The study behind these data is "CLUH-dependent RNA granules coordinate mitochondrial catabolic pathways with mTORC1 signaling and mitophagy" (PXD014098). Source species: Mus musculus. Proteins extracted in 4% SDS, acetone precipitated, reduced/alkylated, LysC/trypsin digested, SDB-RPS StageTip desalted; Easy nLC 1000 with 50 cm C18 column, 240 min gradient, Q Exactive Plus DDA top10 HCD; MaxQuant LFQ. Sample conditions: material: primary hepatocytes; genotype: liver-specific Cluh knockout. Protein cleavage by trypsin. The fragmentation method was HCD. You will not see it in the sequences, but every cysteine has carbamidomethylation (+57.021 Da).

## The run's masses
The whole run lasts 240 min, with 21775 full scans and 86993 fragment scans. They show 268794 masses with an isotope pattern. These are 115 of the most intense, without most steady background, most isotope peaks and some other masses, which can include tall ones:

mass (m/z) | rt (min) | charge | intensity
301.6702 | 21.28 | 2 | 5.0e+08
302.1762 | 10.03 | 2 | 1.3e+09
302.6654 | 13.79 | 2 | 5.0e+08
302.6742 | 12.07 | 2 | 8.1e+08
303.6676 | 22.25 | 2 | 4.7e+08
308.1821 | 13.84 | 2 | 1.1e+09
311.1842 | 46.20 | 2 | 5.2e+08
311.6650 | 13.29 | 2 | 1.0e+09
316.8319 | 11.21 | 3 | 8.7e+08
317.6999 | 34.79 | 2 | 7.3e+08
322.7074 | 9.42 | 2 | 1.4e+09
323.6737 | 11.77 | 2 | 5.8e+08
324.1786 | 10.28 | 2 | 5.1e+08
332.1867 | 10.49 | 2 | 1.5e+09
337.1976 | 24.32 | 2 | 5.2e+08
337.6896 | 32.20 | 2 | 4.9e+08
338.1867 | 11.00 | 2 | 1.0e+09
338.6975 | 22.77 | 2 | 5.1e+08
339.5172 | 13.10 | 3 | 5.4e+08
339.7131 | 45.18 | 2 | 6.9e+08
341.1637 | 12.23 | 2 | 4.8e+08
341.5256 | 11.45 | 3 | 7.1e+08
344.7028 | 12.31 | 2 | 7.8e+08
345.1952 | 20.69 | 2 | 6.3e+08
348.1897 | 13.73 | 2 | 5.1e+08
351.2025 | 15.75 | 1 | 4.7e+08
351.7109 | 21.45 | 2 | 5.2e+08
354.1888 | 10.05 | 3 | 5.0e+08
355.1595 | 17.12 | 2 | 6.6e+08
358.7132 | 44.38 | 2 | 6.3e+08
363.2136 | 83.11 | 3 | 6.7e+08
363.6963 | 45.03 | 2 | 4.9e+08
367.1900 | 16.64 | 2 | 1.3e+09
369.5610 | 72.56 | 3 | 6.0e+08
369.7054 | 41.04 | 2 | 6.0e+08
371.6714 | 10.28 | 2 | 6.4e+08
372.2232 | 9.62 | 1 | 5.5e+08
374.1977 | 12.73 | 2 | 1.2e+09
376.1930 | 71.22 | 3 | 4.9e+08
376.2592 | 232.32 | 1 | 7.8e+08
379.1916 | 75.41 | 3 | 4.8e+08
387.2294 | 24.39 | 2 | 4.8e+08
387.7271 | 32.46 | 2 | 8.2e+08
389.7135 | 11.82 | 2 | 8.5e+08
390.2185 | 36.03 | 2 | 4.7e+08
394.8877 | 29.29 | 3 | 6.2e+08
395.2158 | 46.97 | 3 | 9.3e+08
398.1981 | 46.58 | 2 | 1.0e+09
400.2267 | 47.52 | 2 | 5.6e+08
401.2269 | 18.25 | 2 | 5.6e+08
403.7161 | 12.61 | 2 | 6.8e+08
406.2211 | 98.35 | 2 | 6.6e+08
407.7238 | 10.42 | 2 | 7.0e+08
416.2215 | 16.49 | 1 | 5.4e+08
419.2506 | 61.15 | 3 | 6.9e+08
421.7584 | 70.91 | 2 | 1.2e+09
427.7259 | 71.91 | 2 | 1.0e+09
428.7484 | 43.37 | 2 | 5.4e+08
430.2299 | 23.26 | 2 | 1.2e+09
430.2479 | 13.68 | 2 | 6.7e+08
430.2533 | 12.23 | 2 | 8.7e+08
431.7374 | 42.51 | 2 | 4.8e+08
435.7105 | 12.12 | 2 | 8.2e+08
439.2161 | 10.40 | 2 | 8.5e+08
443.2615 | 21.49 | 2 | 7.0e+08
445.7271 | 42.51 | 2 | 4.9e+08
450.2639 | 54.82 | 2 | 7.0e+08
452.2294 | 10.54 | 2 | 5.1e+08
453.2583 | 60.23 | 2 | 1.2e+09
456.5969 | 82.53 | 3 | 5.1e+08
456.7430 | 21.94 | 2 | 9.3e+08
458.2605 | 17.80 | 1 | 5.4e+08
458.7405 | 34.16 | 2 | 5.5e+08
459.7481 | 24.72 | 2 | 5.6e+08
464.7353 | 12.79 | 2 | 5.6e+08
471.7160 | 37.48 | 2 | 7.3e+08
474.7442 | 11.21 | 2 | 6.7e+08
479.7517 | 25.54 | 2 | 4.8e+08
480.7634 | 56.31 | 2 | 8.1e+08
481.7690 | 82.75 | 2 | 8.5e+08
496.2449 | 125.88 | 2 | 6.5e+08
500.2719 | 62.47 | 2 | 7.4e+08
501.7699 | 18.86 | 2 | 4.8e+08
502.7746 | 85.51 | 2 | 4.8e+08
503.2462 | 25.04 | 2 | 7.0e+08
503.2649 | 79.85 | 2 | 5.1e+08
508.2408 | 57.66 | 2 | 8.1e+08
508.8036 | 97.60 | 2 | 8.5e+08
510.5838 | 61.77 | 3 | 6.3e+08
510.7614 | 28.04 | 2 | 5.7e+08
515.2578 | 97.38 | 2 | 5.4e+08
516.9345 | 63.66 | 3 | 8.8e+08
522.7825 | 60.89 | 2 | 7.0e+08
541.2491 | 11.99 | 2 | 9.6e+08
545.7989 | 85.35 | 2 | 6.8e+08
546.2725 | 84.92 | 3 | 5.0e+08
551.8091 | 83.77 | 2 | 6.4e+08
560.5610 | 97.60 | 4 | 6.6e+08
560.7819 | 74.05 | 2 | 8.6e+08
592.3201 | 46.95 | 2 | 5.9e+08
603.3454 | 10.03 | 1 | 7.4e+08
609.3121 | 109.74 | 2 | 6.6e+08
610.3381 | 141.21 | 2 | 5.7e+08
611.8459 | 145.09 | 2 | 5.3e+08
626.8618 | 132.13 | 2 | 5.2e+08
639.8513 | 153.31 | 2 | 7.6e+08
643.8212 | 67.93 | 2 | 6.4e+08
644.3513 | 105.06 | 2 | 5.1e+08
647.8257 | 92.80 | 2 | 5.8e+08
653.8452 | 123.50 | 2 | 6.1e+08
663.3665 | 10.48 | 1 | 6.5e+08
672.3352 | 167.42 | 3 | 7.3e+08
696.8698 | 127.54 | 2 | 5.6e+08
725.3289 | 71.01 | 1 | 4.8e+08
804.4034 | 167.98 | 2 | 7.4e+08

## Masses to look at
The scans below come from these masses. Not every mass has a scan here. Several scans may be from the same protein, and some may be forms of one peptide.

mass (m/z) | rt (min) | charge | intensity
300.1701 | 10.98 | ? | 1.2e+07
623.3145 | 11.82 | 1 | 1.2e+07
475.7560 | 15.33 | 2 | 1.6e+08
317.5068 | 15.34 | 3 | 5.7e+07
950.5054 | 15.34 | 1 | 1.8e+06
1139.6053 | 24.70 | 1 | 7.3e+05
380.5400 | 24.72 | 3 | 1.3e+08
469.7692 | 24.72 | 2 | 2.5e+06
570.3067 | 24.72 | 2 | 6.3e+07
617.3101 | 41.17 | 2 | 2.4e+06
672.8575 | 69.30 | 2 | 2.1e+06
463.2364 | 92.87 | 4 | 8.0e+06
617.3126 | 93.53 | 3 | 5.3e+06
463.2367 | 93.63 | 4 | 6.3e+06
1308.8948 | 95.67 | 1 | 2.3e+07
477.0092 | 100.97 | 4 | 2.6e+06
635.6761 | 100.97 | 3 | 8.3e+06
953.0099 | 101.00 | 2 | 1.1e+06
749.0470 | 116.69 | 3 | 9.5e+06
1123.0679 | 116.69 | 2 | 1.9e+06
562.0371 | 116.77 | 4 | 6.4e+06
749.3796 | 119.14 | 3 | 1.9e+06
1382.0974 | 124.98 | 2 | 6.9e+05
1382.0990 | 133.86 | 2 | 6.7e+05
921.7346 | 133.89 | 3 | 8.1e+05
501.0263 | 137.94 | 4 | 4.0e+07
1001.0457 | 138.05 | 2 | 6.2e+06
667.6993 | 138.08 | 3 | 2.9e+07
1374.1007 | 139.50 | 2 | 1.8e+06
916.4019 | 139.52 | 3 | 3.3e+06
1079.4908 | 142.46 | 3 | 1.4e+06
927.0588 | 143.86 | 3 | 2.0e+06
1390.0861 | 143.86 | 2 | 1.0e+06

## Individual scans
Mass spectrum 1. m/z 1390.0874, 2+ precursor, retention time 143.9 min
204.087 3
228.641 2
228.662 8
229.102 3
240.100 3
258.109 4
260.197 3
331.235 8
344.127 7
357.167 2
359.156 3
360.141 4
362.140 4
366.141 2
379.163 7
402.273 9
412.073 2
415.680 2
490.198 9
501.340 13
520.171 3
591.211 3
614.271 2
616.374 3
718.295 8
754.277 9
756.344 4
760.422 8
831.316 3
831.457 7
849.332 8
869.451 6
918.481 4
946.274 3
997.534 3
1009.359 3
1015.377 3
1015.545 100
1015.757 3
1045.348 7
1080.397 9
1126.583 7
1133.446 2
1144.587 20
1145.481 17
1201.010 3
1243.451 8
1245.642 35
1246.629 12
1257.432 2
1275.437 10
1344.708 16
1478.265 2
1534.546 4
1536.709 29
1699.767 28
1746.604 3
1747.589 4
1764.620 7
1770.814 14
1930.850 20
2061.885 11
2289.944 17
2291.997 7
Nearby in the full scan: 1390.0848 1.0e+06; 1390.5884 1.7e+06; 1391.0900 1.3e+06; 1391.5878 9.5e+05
Annotated peaks:
mz,ion
260.197,y2
331.235,y3
402.273,y4
501.340,y5
616.374,y6
760.422,y8
831.457,y9
918.481,y10
1015.545,y11
1144.587,y12
1245.642,y13
1344.708,y14
1145.481,y21^2
362.140,b3
490.198,b4
1275.437,b10
1534.546,b12
1764.620,b14
997.534,y11-H2O
1126.583,y12-H2O
1201.010,y22-NH3^2
344.127,b3-H2O
1257.432,b10-H2O
1746.604,b14-H2O
1747.589,b14-NH3
240.100,EQ-H2O internal
258.109,EQ internal
359.156,TEQ internal
Candidate: MTEQPM[Oxidation]M[Oxidation]CAYCVTEPSAGSDVAAIK 99%

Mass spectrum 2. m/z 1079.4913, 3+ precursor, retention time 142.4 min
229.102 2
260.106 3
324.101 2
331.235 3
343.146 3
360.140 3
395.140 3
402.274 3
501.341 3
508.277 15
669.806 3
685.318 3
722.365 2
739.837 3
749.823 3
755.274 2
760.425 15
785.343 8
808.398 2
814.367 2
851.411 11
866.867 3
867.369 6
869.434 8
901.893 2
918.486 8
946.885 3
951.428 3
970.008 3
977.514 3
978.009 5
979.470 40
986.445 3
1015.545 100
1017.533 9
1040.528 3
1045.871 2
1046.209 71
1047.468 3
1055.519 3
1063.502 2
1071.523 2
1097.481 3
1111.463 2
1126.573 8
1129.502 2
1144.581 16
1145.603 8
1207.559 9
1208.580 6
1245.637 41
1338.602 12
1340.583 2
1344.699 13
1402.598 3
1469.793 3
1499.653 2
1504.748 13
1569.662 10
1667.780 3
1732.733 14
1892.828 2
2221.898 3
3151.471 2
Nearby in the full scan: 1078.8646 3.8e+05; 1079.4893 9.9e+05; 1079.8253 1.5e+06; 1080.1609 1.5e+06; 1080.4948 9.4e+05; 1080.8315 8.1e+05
Compared with scan 1, the neutral mass is about 457.29 Da heavier. Recurring here: scan 1's y4, y5, y8, y10, y11, y12, y13 and y14. Moved by the same mass: scan 1's b10 to 1732.733 (b14 here), b14 to 2221.898 (b18 here).
Annotated peaks:
mz,ion
331.235,y3
402.274,y4
501.341,y5
760.425,y8
918.486,y10
1015.545,y11
508.277,y11^2
1144.581,y12
1245.637,y13
1344.699,y14
1504.748,y15
1667.780,y16
1129.502,y21^2
722.365,b6
851.411,b7
979.470,b8
1207.559,b10
1338.602,b11
669.806,b11^2
749.823,b12^2
1569.662,b13
785.343,b13^2
1732.733,b14
866.867,b14^2
946.885,b15^2
2221.898,b18
1111.463,b18^2
1126.573,y12-H2O
229.102,PM internal
260.106,CV internal
324.101,YC internal
360.140,PMM internal
395.140,CAY internal
867.369,b14^2 13C
Candidate: YLGRMTEQPMMCAYCVTEPSAGSDVAAIK 99%

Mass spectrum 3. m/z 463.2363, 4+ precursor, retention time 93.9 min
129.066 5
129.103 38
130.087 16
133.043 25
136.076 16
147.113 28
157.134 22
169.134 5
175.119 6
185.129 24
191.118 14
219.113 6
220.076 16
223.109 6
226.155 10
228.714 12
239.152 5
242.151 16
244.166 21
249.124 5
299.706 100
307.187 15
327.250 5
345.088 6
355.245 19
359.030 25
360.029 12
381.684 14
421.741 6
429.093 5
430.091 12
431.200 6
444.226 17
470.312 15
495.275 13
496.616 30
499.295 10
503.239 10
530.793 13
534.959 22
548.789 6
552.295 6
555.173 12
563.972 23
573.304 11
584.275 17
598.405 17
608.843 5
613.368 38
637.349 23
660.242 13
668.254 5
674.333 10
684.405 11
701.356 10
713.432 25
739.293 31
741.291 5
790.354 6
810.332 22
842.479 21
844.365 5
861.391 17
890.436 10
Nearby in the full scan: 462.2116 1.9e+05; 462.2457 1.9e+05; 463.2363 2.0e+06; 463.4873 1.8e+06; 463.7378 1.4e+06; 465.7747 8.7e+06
Annotated peaks:
mz,ion
147.113,y1
244.166,y2
598.405,y5
299.706,y5^2
713.432,y6
842.479,y7
421.741,y7^2
495.275,y8^2
530.793,y9^2
496.616,y13^3
534.959,y14^3
563.972,y15^3
790.354,b7
861.391,b8
431.200,b8^2
503.239,b13^3
129.103,y1-H2O
130.087,y1-NH3
226.155,y2-H2O
345.088,b3-H2O
660.242,b6-NH3
844.365,b8-NH3
133.043,a1
220.076,a2
157.134,IA-CO internal
185.129,IA internal
191.118,AF-CO internal
219.113,AF internal
242.151,GIA internal
355.245,VRV internal
Candidate: CSDTRGIAFEDVRVPK 99%

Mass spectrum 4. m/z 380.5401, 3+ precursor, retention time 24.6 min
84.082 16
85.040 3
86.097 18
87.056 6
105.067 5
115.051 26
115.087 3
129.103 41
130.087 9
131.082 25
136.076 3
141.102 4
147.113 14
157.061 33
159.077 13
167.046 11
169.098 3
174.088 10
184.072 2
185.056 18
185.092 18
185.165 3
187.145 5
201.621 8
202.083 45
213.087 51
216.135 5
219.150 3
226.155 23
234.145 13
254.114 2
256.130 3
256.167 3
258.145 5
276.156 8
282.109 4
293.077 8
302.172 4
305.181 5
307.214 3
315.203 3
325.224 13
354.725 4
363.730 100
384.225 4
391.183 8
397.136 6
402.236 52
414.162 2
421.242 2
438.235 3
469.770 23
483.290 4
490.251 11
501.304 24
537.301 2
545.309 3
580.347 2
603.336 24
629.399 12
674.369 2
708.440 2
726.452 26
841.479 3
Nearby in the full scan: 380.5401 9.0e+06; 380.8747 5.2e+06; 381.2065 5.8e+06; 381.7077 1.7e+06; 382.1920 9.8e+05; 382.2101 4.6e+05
Annotated peaks:
mz,ion
147.113,y1
234.145,y2
305.181,y3
402.236,y4
201.621,y4^2
501.304,y5
629.399,y6
315.203,y6^2
726.452,y7
363.730,y7^2
841.479,y8
421.242,y8^2
469.770,y9^2
202.083,b2
414.162,b4
129.103,y1-H2O
130.087,y1-NH3
216.135,y2-H2O
384.225,y4-H2O
483.290,y5-H2O
708.440,y7-H2O
354.725,y7-H2O^2
184.072,b2-H2O
185.056,b2-NH3
282.109,b3-NH3
397.136,b4-NH3
174.088,a2
141.102,PA-CO internal
169.098,PA internal
185.092,PD-CO internal
213.087,PD internal
226.155,PK internal
256.130,PAS internal
325.224,PKV internal
438.235,PDPK internal
537.301,PDPKV internal
580.347,PKVPAS internal
84.082,imm(K-NH3)
87.056,imm(N)
Candidate: SNPDPKVPASK 99%
Probable co-eluting peptide: SALVDEK (2+), giving b2 159.077, y2 276.156, y3 391.183, y4 490.251, y5 603.336, y6 674.369

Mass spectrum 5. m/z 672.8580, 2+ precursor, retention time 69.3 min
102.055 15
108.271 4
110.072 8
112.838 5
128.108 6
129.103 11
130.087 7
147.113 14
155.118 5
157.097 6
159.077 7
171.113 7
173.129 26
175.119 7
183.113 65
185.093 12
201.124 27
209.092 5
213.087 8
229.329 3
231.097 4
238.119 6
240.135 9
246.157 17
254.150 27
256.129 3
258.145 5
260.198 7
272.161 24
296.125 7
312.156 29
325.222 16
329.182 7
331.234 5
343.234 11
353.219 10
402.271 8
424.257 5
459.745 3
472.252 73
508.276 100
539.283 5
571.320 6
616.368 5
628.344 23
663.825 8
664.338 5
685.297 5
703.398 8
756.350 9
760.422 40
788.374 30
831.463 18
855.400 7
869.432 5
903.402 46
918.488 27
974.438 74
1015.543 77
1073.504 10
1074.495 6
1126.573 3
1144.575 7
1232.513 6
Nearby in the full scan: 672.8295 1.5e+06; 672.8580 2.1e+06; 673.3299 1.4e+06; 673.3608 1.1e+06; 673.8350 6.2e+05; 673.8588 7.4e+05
Relative to scan 2, this peptide measures about 1891.75 Da lighter. Shared peaks include scan 2's y3, y4, y8, y10, y11, y11^2 and y12.
Annotated peaks:
mz,ion
147.113,y1
260.198,y2
331.234,y3
402.271,y4
616.368,y6
703.398,y7
760.422,y8
831.463,y9
918.488,y10
459.745,y10^2
1015.543,y11
508.276,y11^2
1144.575,y12
201.124,b2
129.103,y1-H2O
130.087,y1-NH3
1126.573,y12-H2O
183.113,b2-H2O
312.156,b3-H2O
173.129,a2
664.338,prec-NH3^2
157.097,PS-CO internal
159.077,SA internal
171.113,VA internal
185.093,PS internal
213.087,TE-H2O internal
231.097,TE internal
238.119,PSA-H2O internal
256.129,PSA internal
102.055,imm(E)
Candidate: VTEPSAGSDVAAIK 99%

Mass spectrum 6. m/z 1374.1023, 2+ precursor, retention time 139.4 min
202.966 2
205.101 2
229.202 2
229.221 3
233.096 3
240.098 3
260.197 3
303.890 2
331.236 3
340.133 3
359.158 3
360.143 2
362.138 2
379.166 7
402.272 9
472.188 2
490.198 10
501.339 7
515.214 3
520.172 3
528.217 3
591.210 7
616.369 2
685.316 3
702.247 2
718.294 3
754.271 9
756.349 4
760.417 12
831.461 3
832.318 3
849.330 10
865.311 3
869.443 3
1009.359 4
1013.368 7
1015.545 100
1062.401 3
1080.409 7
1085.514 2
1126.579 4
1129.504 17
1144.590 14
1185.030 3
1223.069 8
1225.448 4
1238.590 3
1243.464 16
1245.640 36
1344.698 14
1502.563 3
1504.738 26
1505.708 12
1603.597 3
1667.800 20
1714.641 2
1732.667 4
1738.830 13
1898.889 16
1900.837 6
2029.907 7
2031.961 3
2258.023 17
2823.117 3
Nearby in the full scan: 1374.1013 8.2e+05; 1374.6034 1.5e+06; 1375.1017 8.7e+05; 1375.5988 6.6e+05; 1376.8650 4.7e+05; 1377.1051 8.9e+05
Against scan 1, this peptide measures about 31.97 Da lighter. The peaks in common include scan 1's y5, y6, y8, y9, y11, y12, y13 and y14. Moved by the same mass, divided by the ion's charge: scan 1's b10 to 1243.464, b12 to 1502.563, b14 to 1732.667, y21^2 to 1129.504.
Annotated peaks:
mz,ion
260.197,y2
331.236,y3
402.272,y4
501.339,y5
616.369,y6
760.417,y8
831.461,y9
1015.545,y11
1144.590,y12
1245.640,y13
1344.698,y14
1504.738,y15
1667.800,y16
1738.830,y17
1898.889,y18
2029.907,y19
2258.023,y21
1129.504,y21^2
233.096,b2
362.138,b3
490.198,b4
718.294,b6
849.330,b7
1009.359,b8
1080.409,b9
1243.464,b10
1502.563,b12
1603.597,b13
1732.667,b14
1126.579,y12-H2O
1185.030,y22-NH3^2
472.188,b4-H2O
832.318,b7-NH3
1062.401,b9-H2O
1225.448,b10-H2O
1714.641,b14-H2O
205.101,a2
359.158,TEQ internal
360.143,PMM internal
515.214,PSAGSD internal
520.172,PMMC internal
591.210,PMMCA internal
754.271,PMMCAY internal
Candidate: MTEQPMMCAYCVTEPSAGSDVAAIK 99%

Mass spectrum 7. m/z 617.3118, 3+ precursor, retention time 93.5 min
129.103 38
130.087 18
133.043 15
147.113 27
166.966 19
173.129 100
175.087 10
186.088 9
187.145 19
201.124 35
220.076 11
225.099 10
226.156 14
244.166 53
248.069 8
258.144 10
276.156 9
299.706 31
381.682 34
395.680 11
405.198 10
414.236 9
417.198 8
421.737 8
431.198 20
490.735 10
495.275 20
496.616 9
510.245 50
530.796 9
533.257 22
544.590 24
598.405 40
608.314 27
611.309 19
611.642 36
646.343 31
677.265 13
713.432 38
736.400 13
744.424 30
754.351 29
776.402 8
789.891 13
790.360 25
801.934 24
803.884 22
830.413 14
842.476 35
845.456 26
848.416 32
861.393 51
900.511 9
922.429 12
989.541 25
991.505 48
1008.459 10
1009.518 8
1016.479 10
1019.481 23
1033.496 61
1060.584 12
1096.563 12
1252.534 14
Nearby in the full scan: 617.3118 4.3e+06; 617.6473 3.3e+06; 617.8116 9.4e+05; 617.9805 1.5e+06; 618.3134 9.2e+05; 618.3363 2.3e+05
The same neutral mass as scan 3, in a different charge state and at about the same time. Shared peaks include scan 3's y5, y5^2, y6, y7, y7^2, y8^2, y9^2 and y13^3.
Annotated peaks:
mz,ion
147.113,y1
244.166,y2
598.405,y5
299.706,y5^2
713.432,y6
842.476,y7
421.737,y7^2
989.541,y8
495.275,y8^2
1060.584,y9
530.796,y9^2
744.424,y13^2
496.616,y13^3
801.934,y14^2
845.456,y15^2
248.069,b2
677.265,b6
790.360,b7
395.680,b7^2
861.393,b8
431.198,b8^2
1008.459,b9
1252.534,b11
754.351,b13^2
803.884,b14^2
129.103,y1-H2O
130.087,y1-NH3
226.156,y2-H2O
133.043,a1
220.076,a2
611.309,prec-H2O^3
611.642,prec-NH3^3
Candidate: CSDTRGIAFEDVRVPK 99%

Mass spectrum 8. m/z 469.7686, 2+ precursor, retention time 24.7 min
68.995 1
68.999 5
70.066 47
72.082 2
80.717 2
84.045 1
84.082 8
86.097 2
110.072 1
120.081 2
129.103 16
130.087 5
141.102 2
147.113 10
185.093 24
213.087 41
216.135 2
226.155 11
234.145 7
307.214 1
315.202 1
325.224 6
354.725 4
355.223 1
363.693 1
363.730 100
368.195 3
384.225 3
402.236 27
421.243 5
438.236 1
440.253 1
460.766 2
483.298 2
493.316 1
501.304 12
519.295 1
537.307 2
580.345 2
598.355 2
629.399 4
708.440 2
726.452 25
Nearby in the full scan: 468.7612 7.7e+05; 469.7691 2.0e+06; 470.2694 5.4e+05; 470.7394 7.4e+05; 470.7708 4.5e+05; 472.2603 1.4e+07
Relative to scan 4, this peptide measures about 201.08 Da lighter. The two peak together, so the shorter may have broken off the longer in the ion source. The peaks in common include that scan's y2, y4, y5, y6, y6^2, y7, y7^2 and y8^2. Shifted by that mass: that scan's b4 to 213.087 (b2 here).
Annotated peaks:
mz,ion
147.113,y1
234.145,y2
402.236,y4
501.304,y5
629.399,y6
315.202,y6^2
726.452,y7
363.730,y7^2
421.243,y8^2
213.087,b2
438.236,b4
537.307,b5
129.103,y1-H2O
130.087,y1-NH3
216.135,y2-H2O
384.225,y4-H2O
483.298,y5-H2O
708.440,y7-H2O
354.725,y7-H2O^2
519.295,b5-H2O
185.093,a2
460.766,prec-H2O^2
226.155,PK internal
325.224,PKV internal
440.253,DPKV internal
493.316,PKVPA internal
580.345,PKVPAS internal
70.066,imm(P)
72.082,imm(V)
84.082,imm(K-NH3)
Candidate: PDPKVPASK 99%

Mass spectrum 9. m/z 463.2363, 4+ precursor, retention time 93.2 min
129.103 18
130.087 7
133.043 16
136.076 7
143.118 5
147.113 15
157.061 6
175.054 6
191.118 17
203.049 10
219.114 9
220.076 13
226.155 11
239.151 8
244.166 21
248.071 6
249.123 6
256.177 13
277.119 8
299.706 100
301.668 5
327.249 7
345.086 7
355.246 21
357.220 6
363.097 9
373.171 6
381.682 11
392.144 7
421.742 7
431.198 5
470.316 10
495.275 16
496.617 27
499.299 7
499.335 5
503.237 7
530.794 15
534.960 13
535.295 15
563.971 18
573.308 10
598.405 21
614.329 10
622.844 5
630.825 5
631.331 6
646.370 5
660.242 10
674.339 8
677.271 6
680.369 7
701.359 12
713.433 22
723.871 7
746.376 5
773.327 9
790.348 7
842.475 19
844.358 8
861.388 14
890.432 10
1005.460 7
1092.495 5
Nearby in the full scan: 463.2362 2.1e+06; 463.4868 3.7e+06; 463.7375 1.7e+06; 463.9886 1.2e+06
Same precursor as scan 3. Recurring here: that scan's y6, y7, y7^2, y8^2, y9^2, y13^3, y14^3 and y15^3.
Annotated peaks:
mz,ion
147.113,y1
244.166,y2
499.335,y4
598.405,y5
299.706,y5^2
713.433,y6
357.220,y6^2
842.475,y7
421.742,y7^2
495.275,y8^2
530.794,y9^2
496.617,y13^3
534.960,y14^3
563.971,y15^3
248.071,b2
363.097,b3
677.271,b6
790.348,b7
861.388,b8
431.198,b8^2
503.237,b13^3
129.103,y1-H2O
130.087,y1-NH3
226.155,y2-H2O
345.086,b3-H2O
660.242,b6-NH3
773.327,b7-NH3
844.358,b8-NH3
133.043,a1
220.076,a2
191.118,AF-CO internal
219.114,AF internal
249.123,FE-CO internal
256.177,VR internal
277.119,FE internal
355.246,VRV internal
392.144,FED internal
535.295,y14^3 13C
Candidate: CSDTRGIAFEDVRVPK 99%

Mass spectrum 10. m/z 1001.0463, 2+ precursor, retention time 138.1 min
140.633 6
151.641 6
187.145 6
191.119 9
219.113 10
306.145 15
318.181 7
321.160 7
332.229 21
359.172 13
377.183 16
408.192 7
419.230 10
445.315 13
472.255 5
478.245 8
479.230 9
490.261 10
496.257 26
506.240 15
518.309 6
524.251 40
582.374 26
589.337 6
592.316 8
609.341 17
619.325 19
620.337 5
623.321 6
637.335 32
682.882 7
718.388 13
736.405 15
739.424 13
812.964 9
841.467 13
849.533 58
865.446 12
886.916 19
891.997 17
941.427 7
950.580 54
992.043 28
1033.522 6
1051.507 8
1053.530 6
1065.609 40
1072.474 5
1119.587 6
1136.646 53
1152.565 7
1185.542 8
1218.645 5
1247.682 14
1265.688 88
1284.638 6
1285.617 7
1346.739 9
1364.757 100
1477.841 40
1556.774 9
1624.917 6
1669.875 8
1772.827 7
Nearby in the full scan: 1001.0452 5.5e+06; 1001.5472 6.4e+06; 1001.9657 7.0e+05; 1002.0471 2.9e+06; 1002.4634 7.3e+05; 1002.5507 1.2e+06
Annotated peaks:
mz,ion
332.229,y3
445.315,y4
582.374,y5
849.533,y8
950.580,y9
1065.609,y10
1136.646,y11
1265.688,y12
1364.757,y13
682.882,y13^2
1477.841,y14
739.424,y14^2
1624.917,y15
812.964,y15^2
841.467,y16^2
891.997,y17^2
219.113,b2
377.183,b4
524.251,b5
637.335,b6
736.405,b7
865.446,b8
1051.507,b10
1152.565,b11
1556.774,b15
1669.875,b16
1247.682,y12-H2O
1346.739,y13-H2O
359.172,b4-H2O
506.240,b5-H2O
619.325,b6-H2O
718.388,b7-H2O
191.119,a2
496.257,a5
609.341,a6
992.043,prec-H2O^2
306.145,FTG internal
318.181,GFI internal
419.230,TGFI internal
518.309,PGIHI internal
Candidate: AFTGFIVEADTPGIHIGKK 99%

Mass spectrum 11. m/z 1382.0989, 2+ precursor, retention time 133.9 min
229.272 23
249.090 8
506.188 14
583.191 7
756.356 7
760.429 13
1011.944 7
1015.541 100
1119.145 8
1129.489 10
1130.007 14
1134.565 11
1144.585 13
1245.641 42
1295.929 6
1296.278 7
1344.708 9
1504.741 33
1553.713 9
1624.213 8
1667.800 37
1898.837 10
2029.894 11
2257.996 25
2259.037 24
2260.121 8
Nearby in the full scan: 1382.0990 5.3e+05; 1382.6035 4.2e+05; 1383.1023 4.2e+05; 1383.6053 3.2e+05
Against scan 1, this peptide measures about 15.98 Da lighter. Shared peaks include scan 1's y8, y11, y12, y13 and y14.
Annotated peaks:
mz,ion
760.429,y8
1015.541,y11
1144.585,y12
1245.641,y13
1344.708,y14
1504.741,y15
1667.800,y16
1898.837,y18
2029.894,y19
2257.996,y21
1129.489,y21^2
249.090,b2
506.188,b4
Candidate: M[Oxidation]TEQPMMCAYCVTEPSAGSDVAAIK 90%

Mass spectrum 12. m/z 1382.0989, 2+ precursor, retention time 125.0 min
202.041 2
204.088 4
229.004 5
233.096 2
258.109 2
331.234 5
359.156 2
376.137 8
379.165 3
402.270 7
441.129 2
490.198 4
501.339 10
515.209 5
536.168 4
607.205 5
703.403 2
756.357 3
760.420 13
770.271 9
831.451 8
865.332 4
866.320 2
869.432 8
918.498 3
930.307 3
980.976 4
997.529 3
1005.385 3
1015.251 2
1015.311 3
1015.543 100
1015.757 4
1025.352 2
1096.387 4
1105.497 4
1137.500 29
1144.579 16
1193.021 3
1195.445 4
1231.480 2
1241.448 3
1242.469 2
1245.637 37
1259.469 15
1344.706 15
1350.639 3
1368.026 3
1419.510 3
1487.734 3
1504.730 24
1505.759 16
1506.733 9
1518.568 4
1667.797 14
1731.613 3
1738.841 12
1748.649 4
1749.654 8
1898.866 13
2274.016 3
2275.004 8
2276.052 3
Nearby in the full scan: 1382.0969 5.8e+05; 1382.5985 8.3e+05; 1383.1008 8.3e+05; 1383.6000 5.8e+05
The same precursor as scan 11, but 9 min earlier. A modification may sit on another residue here, which would move the fragments between the two sites. The peaks in common include scan 11's y8, y11, y12, y13, y14, y15, y16 and y18.
Annotated peaks:
mz,ion
331.234,y3
402.270,y4
501.339,y5
703.403,y7
760.420,y8
831.451,y9
918.498,y10
1015.543,y11
1144.579,y12
1245.637,y13
1344.706,y14
1504.730,y15
1667.797,y16
1738.841,y17
1898.866,y18
2274.016,y21
1137.500,y21^2
233.096,b2
490.198,b4
865.332,b7
1025.352,b8
1096.387,b9
1259.469,b10
1419.510,b11
1518.568,b12
1748.649,b14
997.529,y11-H2O
1487.734,y15-NH3
1105.497,y21-CH4SO^2
1193.021,y22-NH3^2
1241.448,b10-H2O
1731.613,b14-NH3
258.109,EQ internal
359.156,TEQ internal
376.137,PM[Oxidation]M internal
515.209,PSAGSD internal
536.168,PM[Oxidation]MC internal
607.205,PM[Oxidation]MCA internal
770.271,PM[Oxidation]MCAY internal
1749.654,b14 13C
2275.004,y21 13C
Candidate: MTEQPM[Oxidation]MCAYCVTEPSAGSDVAAIK 70%; alternatively MTEQPMM[Oxidation]CAYCVTEPSAGSDVAAIK 25%

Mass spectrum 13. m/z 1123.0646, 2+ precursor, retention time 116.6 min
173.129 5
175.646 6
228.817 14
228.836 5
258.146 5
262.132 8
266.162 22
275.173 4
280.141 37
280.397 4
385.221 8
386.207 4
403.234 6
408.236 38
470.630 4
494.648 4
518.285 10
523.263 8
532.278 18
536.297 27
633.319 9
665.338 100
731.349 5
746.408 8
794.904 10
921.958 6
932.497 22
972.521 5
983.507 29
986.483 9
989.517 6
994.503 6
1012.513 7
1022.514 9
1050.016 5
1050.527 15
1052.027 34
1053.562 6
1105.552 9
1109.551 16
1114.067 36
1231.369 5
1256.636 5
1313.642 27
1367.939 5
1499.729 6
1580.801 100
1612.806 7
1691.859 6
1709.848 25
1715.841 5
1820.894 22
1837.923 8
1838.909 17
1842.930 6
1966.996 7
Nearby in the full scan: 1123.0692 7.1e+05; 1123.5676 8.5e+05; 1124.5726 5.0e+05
Annotated peaks:
mz,ion
275.173,y2
403.234,y3
532.278,y4
633.319,y5
746.408,y6
1022.514,y8
1109.551,y9
1256.636,y10
1313.642,y11
1580.801,y14
1709.848,y15
1837.923,y16
983.507,y17^2
1052.027,y18^2
280.141,b3
408.236,b4
536.297,b5
665.338,b6
932.497,b9
989.517,b10
1499.729,b14
1612.806,b15
1842.930,b17
921.958,b17^2
1050.016,b19^2
258.146,y2-NH3
385.221,y3-H2O
386.207,y3-NH3
1691.859,y15-H2O
1820.894,y16-NH3
262.132,b3-H2O
518.285,b5-H2O
1114.067,prec-H2O^2
266.162,HK internal
523.263,HKQE internal
Candidate: AAHKQEPGLGFSFELTEQQK 99%

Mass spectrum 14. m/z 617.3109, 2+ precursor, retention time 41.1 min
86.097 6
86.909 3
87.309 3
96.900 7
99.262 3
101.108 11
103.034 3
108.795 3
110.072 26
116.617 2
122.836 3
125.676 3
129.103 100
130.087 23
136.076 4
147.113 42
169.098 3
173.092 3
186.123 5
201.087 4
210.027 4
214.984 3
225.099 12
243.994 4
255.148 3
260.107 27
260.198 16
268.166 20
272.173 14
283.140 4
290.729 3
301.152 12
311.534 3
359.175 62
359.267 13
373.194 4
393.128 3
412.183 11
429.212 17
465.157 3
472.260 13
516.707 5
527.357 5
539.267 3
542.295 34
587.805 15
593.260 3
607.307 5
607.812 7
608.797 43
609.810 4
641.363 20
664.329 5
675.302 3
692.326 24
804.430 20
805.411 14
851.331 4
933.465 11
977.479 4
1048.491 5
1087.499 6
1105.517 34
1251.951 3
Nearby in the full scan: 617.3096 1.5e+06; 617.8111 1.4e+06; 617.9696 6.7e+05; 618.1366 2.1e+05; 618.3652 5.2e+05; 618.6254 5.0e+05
Annotated peaks:
mz,ion
147.113,y1
429.212,y4
542.295,y5
641.363,y6
804.430,y7
933.465,y8
1048.491,y9
1105.517,y10
186.123,b2
301.152,b3
593.260,b5
692.326,b6
805.411,b7
1087.499,b10
129.103,y1-H2O
130.087,y1-NH3
169.098,b2-NH3
283.140,b3-H2O
412.183,b4-H2O
675.302,b6-NH3
101.108,a1
664.329,a6
608.797,prec-NH3^2
86.097,imm(L/I)
136.076,imm(Y)
Candidate: KGDEYVIN[Ammonia-loss]GQK 60%; alternatively KGDEYVINGQ[Ammonia-loss]K 10%

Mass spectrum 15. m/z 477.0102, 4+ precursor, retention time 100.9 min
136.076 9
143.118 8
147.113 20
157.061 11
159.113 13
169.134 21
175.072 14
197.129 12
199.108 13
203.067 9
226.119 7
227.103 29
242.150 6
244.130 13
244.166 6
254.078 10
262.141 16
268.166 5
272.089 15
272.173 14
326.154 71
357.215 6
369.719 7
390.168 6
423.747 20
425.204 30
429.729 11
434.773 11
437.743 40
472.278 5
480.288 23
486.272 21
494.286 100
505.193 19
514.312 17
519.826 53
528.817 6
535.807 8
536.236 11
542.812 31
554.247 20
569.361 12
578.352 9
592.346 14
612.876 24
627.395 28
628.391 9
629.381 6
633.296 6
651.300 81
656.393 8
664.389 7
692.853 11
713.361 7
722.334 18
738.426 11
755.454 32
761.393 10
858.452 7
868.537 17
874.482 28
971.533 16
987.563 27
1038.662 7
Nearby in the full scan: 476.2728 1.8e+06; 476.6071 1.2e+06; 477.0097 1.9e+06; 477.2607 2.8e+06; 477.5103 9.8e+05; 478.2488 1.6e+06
Annotated peaks:
mz,ion
147.113,y1
262.141,y2
425.204,y3
554.247,y4
651.300,y5
326.154,y5^2
722.334,y6
761.393,b6
874.482,b7
437.743,b7^2
987.563,b8
494.286,b8^2
542.812,b9^2
592.346,b10^2
244.130,y2-H2O
536.236,y4-H2O
633.296,y5-H2O
692.853,y12-H2O^2
169.134,PV-CO internal
197.129,PV internal
199.108,PE-CO internal
227.103,PE internal
268.166,PVA internal
390.168,PEY internal
505.193,PEYD internal
136.076,imm(Y)
Candidate: KFAREEIIPVAPEYDK 99%

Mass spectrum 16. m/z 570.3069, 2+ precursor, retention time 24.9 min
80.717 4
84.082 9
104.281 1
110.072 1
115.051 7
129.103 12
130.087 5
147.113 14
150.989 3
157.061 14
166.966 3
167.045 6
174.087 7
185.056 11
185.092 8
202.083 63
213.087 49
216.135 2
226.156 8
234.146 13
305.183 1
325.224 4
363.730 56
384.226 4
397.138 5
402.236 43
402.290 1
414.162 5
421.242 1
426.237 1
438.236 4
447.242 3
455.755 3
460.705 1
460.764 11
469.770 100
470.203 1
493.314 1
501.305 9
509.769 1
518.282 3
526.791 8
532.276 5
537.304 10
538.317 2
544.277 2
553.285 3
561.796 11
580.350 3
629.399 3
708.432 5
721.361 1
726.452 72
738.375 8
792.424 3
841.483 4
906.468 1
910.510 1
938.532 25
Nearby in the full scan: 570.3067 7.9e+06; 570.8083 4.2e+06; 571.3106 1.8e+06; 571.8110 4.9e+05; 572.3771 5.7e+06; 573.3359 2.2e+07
The same neutral mass as scan 4, in a different charge state and at about the same time. The peaks in common include scan 4's y4, y5, y6, y7, y7^2, y8, y8^2 and y9^2.
Annotated peaks:
mz,ion
147.113,y1
234.146,y2
305.183,y3
402.236,y4
501.305,y5
629.399,y6
726.452,y7
363.730,y7^2
841.483,y8
421.242,y8^2
938.532,y9
469.770,y9^2
526.791,y10^2
202.083,b2
414.162,b4
738.375,b7
906.468,b9
129.103,y1-H2O
130.087,y1-NH3
216.135,y2-H2O
384.226,y4-H2O
460.764,y9-H2O^2
518.282,y10-NH3^2
185.056,b2-NH3
397.138,b4-NH3
174.087,a2
561.796,prec-NH3^2
185.092,PD-CO internal
213.087,PD internal
226.156,PK internal
325.224,PKV internal
438.236,PDPK internal
493.314,PKVPA internal
537.304,PDPKV internal
580.350,PKVPAS internal
84.082,imm(K-NH3)
Candidate: SNPDPKVPASK 99%

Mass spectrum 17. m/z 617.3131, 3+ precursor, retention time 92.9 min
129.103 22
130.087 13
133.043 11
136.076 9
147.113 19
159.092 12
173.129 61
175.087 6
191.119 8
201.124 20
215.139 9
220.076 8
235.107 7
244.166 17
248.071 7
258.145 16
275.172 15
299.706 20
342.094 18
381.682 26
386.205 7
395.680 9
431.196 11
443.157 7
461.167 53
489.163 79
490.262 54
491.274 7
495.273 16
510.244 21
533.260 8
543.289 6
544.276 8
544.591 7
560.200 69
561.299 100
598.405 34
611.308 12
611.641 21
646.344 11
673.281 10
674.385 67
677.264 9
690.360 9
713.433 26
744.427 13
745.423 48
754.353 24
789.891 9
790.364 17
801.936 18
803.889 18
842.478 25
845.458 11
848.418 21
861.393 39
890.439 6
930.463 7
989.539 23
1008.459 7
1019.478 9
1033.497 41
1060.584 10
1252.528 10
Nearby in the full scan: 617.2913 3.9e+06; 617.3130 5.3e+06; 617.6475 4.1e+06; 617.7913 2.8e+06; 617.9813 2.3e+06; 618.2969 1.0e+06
Same neutral mass as scan 3, at another charge. Recurring here: scan 3's b8^2, y1, y2, y5, y5^2, y6, y7 and y8^2.
Annotated peaks:
mz,ion
147.113,y1
244.166,y2
598.405,y5
299.706,y5^2
713.433,y6
842.478,y7
989.539,y8
495.273,y8^2
1060.584,y9
744.427,y13^2
801.936,y14^2
845.458,y15^2
248.071,b2
677.264,b6
395.680,b7^2
861.393,b8
431.196,b8^2
1008.459,b9
1252.528,b11
754.353,b13^2
803.889,b14^2
129.103,y1-H2O
130.087,y1-NH3
133.043,a1
220.076,a2
611.308,prec-H2O^3
611.641,prec-NH3^3
Candidate: CSDTRGIAFEDVRVPK 99%

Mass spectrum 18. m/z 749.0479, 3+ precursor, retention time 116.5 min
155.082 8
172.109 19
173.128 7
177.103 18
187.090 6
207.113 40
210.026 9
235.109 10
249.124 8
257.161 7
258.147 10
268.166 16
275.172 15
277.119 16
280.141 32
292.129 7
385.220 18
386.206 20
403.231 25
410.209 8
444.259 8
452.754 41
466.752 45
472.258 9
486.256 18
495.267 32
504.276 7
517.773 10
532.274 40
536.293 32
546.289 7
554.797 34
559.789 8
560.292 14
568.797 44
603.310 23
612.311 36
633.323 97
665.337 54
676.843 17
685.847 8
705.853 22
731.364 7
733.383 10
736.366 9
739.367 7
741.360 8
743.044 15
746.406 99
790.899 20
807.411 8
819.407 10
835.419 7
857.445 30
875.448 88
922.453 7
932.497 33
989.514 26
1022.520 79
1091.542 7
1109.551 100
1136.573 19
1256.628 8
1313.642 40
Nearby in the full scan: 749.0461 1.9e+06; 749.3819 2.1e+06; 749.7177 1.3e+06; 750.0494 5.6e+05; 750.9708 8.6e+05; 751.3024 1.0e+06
The same neutral mass as scan 13, in a different charge state and at about the same time. Recurring here: scan 13's y3, y4, y5, y6, y8, y9, y10 and y11.
Annotated peaks:
mz,ion
275.172,y2
403.231,y3
532.274,y4
633.323,y5
746.406,y6
875.448,y7
1022.520,y8
1109.551,y9
1256.628,y10
1313.642,y11
790.899,y14^2
280.141,b3
536.293,b5
665.337,b6
819.407,b8
410.209,b8^2
932.497,b9
466.752,b9^2
989.514,b10
495.267,b10^2
568.797,b11^2
612.311,b12^2
685.847,b13^2
857.445,b16^2
257.161,y2-H2O
258.147,y2-NH3
385.220,y3-H2O
386.206,y3-NH3
1091.542,y9-H2O
486.256,b10-H2O^2
559.789,b11-H2O^2
603.310,b12-H2O^2
676.843,b13-H2O^2
741.360,b14-H2O^2
743.044,prec-H2O^3
155.082,PG internal
207.113,FS-CO internal
235.109,FS internal
249.124,FE-CO internal
268.166,PGL internal
277.119,FE internal
292.129,GFS internal
472.258,PGLGF internal
Candidate: AAHKQEPGLGFSFELTEQQK 99%

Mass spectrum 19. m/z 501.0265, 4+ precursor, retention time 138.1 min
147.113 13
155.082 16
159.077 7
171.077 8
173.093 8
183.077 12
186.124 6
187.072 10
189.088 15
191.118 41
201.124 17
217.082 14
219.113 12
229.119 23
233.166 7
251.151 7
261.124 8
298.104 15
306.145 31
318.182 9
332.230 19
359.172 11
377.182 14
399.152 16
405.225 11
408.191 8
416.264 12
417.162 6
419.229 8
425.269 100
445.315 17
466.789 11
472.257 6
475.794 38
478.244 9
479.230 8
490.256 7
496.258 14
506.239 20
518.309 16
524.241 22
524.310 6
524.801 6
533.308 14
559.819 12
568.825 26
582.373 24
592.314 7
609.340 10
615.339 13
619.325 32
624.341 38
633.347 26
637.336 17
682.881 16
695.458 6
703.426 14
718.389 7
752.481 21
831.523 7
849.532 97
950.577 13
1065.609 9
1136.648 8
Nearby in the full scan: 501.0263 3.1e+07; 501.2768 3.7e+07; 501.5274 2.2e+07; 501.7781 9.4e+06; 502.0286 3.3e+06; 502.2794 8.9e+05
Same neutral mass as scan 10, at another charge and at about the same time. Recurring here: that scan's y3, y4, y5, y8, y9, y10, y11 and y13^2.
Annotated peaks:
mz,ion
147.113,y1
332.230,y3
445.315,y4
582.373,y5
695.458,y6
752.481,y7
849.532,y8
425.269,y8^2
950.577,y9
475.794,y9^2
1065.609,y10
533.308,y10^2
1136.648,y11
568.825,y11^2
633.347,y12^2
682.881,y13^2
219.113,b2
377.182,b4
637.336,b6
466.789,y9-H2O^2
559.819,y11-H2O^2
624.341,y12-H2O^2
359.172,b4-H2O
506.239,b5-H2O
619.325,b6-H2O
718.389,b7-H2O
191.118,a2
609.340,a6
155.082,PG internal
159.077,TG internal
186.124,GK internal
187.072,AD internal
189.088,DT-CO internal
201.124,VE-CO internal
217.082,DT internal
229.119,VE internal
251.151,IH internal
306.145,FTG internal
318.182,GFI internal
405.225,PGIH internal
417.162,EADT internal
419.229,TGFI internal
518.309,PGIHI internal
Candidate: AFTGFIVEADTPGIHIGKK 99%

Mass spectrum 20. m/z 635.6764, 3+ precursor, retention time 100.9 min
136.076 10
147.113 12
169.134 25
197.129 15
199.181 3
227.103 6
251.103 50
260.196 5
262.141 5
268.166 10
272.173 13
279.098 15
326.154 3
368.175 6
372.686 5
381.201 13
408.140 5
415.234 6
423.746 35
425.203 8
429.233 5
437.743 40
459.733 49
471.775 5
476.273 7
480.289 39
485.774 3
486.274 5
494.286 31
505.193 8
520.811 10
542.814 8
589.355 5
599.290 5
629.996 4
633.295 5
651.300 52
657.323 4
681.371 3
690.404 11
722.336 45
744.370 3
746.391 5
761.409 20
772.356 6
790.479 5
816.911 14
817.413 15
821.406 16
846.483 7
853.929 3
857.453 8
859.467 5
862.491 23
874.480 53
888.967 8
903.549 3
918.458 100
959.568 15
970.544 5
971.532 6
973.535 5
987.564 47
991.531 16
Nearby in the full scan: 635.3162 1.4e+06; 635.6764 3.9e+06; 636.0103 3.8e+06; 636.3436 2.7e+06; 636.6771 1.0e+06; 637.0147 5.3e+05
Same neutral mass as scan 15, in a different charge state and at about the same time. The peaks in common include that scan's b8^2, b9^2, y1, y2, y3, y5, y5^2 and y6.
Annotated peaks:
mz,ion
147.113,y1
262.141,y2
425.203,y3
651.300,y5
326.154,y5^2
722.336,y6
821.406,y7
918.458,y8
459.733,y8^2
888.967,y15^2
381.201,b6^2
874.480,b7
437.743,b7^2
987.564,b8
494.286,b8^2
542.814,b9^2
633.295,y5-H2O
744.370,b6-NH3
372.686,b6-NH3^2
857.453,b7-NH3
429.233,b7-NH3^2
970.544,b8-NH3
485.774,b8-NH3^2
846.483,a7
959.568,a8
629.996,prec-NH3^3
169.134,PV-CO internal
197.129,PV internal
227.103,PE internal
251.103,YD-CO internal
268.166,PVA internal
279.098,YD internal
408.140,EYD internal
505.193,PEYD internal
657.323,PVAPEY internal
136.076,imm(Y)
Candidate: KFAREEIIPVAPEYDK 99%

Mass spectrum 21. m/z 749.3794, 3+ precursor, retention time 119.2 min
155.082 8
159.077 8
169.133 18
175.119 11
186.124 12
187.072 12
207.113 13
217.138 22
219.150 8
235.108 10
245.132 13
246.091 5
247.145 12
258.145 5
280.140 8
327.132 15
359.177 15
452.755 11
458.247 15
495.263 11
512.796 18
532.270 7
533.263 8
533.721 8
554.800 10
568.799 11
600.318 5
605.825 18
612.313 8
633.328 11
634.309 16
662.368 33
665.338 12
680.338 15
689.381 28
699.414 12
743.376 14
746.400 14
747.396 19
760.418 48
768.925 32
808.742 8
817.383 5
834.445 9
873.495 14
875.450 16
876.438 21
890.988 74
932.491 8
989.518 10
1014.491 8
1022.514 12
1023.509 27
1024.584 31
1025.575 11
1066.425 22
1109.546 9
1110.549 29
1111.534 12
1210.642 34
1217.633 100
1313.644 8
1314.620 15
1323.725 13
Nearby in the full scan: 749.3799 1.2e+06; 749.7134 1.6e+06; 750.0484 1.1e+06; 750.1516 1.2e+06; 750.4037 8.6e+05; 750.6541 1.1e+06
Annotated peaks:
mz,ion
532.270,y4
633.328,y5
746.400,y6
875.450,y7
1022.514,y8
1109.546,y9
1313.644,y11
280.140,b3
665.338,b6
932.491,b9
989.518,b10
495.263,b10^2
568.799,b11^2
612.313,b12^2
258.145,y2-NH3
743.376,prec-NH3^3
1023.509,y8 13C
1110.549,y9 13C
Candidate: AAHKQEPGLGFSFELTEQQK picked at isotope +1 85%

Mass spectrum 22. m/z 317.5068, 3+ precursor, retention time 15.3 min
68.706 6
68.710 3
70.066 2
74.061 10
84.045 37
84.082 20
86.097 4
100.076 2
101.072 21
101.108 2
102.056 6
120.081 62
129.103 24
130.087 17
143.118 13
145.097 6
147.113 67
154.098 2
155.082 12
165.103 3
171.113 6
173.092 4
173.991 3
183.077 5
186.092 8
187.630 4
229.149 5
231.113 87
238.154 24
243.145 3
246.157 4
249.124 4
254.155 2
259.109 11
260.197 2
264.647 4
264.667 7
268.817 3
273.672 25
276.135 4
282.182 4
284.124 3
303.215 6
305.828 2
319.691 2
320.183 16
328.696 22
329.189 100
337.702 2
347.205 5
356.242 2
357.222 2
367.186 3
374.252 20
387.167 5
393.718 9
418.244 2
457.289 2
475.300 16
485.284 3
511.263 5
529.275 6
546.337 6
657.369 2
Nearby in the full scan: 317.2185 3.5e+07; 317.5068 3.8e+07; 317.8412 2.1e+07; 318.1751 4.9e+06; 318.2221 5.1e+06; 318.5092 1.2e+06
Annotated peaks:
mz,ion
147.113,y1
74.061,y1^2
303.215,y2
374.252,y3
187.630,y3^2
475.300,y4
238.154,y4^2
546.337,y5
273.672,y5^2
337.702,y6^2
129.103,y1-H2O
130.087,y1-NH3
356.242,y3-H2O
357.222,y3-NH3
457.289,y4-H2O
229.149,y4-H2O^2
264.667,y5-H2O^2
657.369,y6-NH3
328.696,y6-H2O^2
329.189,y6-NH3^2
259.109,b2-H2O
387.167,b3-H2O
102.056,a1
249.124,a2
145.097,AT-CO internal
155.082,AT-H2O internal
173.092,AT internal
276.135,FQ internal
84.045,imm(E-H2O)
84.082,imm(K-NH3)
101.072,imm(Q)
101.108,imm(K)
120.081,imm(F)
Candidate: EFQATARK 99%

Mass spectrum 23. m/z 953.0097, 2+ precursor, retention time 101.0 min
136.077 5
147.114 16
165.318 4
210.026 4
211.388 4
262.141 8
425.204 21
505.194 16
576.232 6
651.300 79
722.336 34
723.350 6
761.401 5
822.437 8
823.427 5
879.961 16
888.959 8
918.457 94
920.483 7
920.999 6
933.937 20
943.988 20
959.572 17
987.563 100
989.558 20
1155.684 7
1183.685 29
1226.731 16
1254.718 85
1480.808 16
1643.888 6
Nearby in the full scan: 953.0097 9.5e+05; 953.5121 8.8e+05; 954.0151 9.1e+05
Same neutral mass as scan 20, at another charge and at about the same time. Recurring here: scan 20's b8, y1, y2, y3, y5, y6, y8 and y15^2.
Annotated peaks:
mz,ion
147.114,y1
262.141,y2
425.204,y3
651.300,y5
722.336,y6
918.457,y8
888.959,y15^2
761.401,b6
987.563,b8
1183.685,b10
1254.718,b11
1480.808,b13
1643.888,b14
822.437,b14^2
879.961,b15^2
959.572,a8
1155.684,a10
1226.731,a11
943.988,prec-H2O^2
505.194,PEYD internal
136.077,imm(Y)
Candidate: KFAREEIIPVAPEYDK 99%

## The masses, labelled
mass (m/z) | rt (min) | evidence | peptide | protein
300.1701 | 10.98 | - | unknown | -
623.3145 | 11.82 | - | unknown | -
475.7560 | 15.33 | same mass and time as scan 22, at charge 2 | EFQATARK | Acadm
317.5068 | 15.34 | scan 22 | EFQATARK | Acadm
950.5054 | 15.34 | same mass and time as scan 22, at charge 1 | EFQATARK | Acadm
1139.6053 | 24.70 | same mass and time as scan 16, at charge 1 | SNPDPKVPASK | Acadm
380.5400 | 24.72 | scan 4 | SNPDPKVPASK | Acadm
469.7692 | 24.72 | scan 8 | PDPKVPASK | Acadm
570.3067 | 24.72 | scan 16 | SNPDPKVPASK | Acadm
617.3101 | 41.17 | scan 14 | KGDEYVIN[Ammonia-loss]GQK (uncertain) | Acadm, if the peptide is right
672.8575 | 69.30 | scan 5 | VTEPSAGSDVAAIK | Acadm
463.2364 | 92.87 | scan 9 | CSDTRGIAFEDVRVPK | Acadm
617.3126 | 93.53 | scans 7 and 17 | CSDTRGIAFEDVRVPK | Acadm
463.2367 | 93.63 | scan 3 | CSDTRGIAFEDVRVPK | Acadm
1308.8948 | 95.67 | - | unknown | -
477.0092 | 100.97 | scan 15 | KFAREEIIPVAPEYDK | Acadm
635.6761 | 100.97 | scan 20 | KFAREEIIPVAPEYDK | Acadm
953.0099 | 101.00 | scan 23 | KFAREEIIPVAPEYDK | Acadm
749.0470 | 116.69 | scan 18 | AAHKQEPGLGFSFELTEQQK | Acadm
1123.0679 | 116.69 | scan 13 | AAHKQEPGLGFSFELTEQQK | Acadm
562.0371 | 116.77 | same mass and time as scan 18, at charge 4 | AAHKQEPGLGFSFELTEQQK | Acadm
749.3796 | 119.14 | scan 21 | AAHKQEPGLGFSFELTEQQK picked at isotope +1 | Acadm
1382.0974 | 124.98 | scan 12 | MTEQPM[Oxidation]MCAYCVTEPSAGSDVAAIK (site uncertain) | Acadm
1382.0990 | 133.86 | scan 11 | M[Oxidation]TEQPMMCAYCVTEPSAGSDVAAIK | Acadm
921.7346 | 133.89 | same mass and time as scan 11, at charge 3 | M[Oxidation]TEQPMMCAYCVTEPSAGSDVAAIK | Acadm
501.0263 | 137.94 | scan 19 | AFTGFIVEADTPGIHIGKK | Acadm
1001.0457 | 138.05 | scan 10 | AFTGFIVEADTPGIHIGKK | Acadm
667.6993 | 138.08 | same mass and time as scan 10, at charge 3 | AFTGFIVEADTPGIHIGKK | Acadm
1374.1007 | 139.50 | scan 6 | MTEQPMMCAYCVTEPSAGSDVAAIK | Acadm
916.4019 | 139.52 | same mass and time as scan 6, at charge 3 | MTEQPMMCAYCVTEPSAGSDVAAIK | Acadm
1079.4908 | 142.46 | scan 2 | YLGRMTEQPMMCAYCVTEPSAGSDVAAIK | Acadm
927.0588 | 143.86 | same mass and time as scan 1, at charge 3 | MTEQPM[Oxidation]M[Oxidation]CAYCVTEPSAGSDVAAIK | Acadm
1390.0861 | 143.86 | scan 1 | MTEQPM[Oxidation]M[Oxidation]CAYCVTEPSAGSDVAAIK | Acadm

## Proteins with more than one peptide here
- Scans 1, 2, 3, 4, 5, 6, 7, 8, 9, 10, 11, 12, 13, 15, 16, 17, 18, 19, 20, 21, 22 and 23: 10 peptides of Medium-chain specific acyl-CoA dehydrogenase, mitochondrial (Acadm, P45952). These scans cover residues 27-69, 145-173, 207-236 and 244-259 of its 421 residues. Scan 14 may belong here too.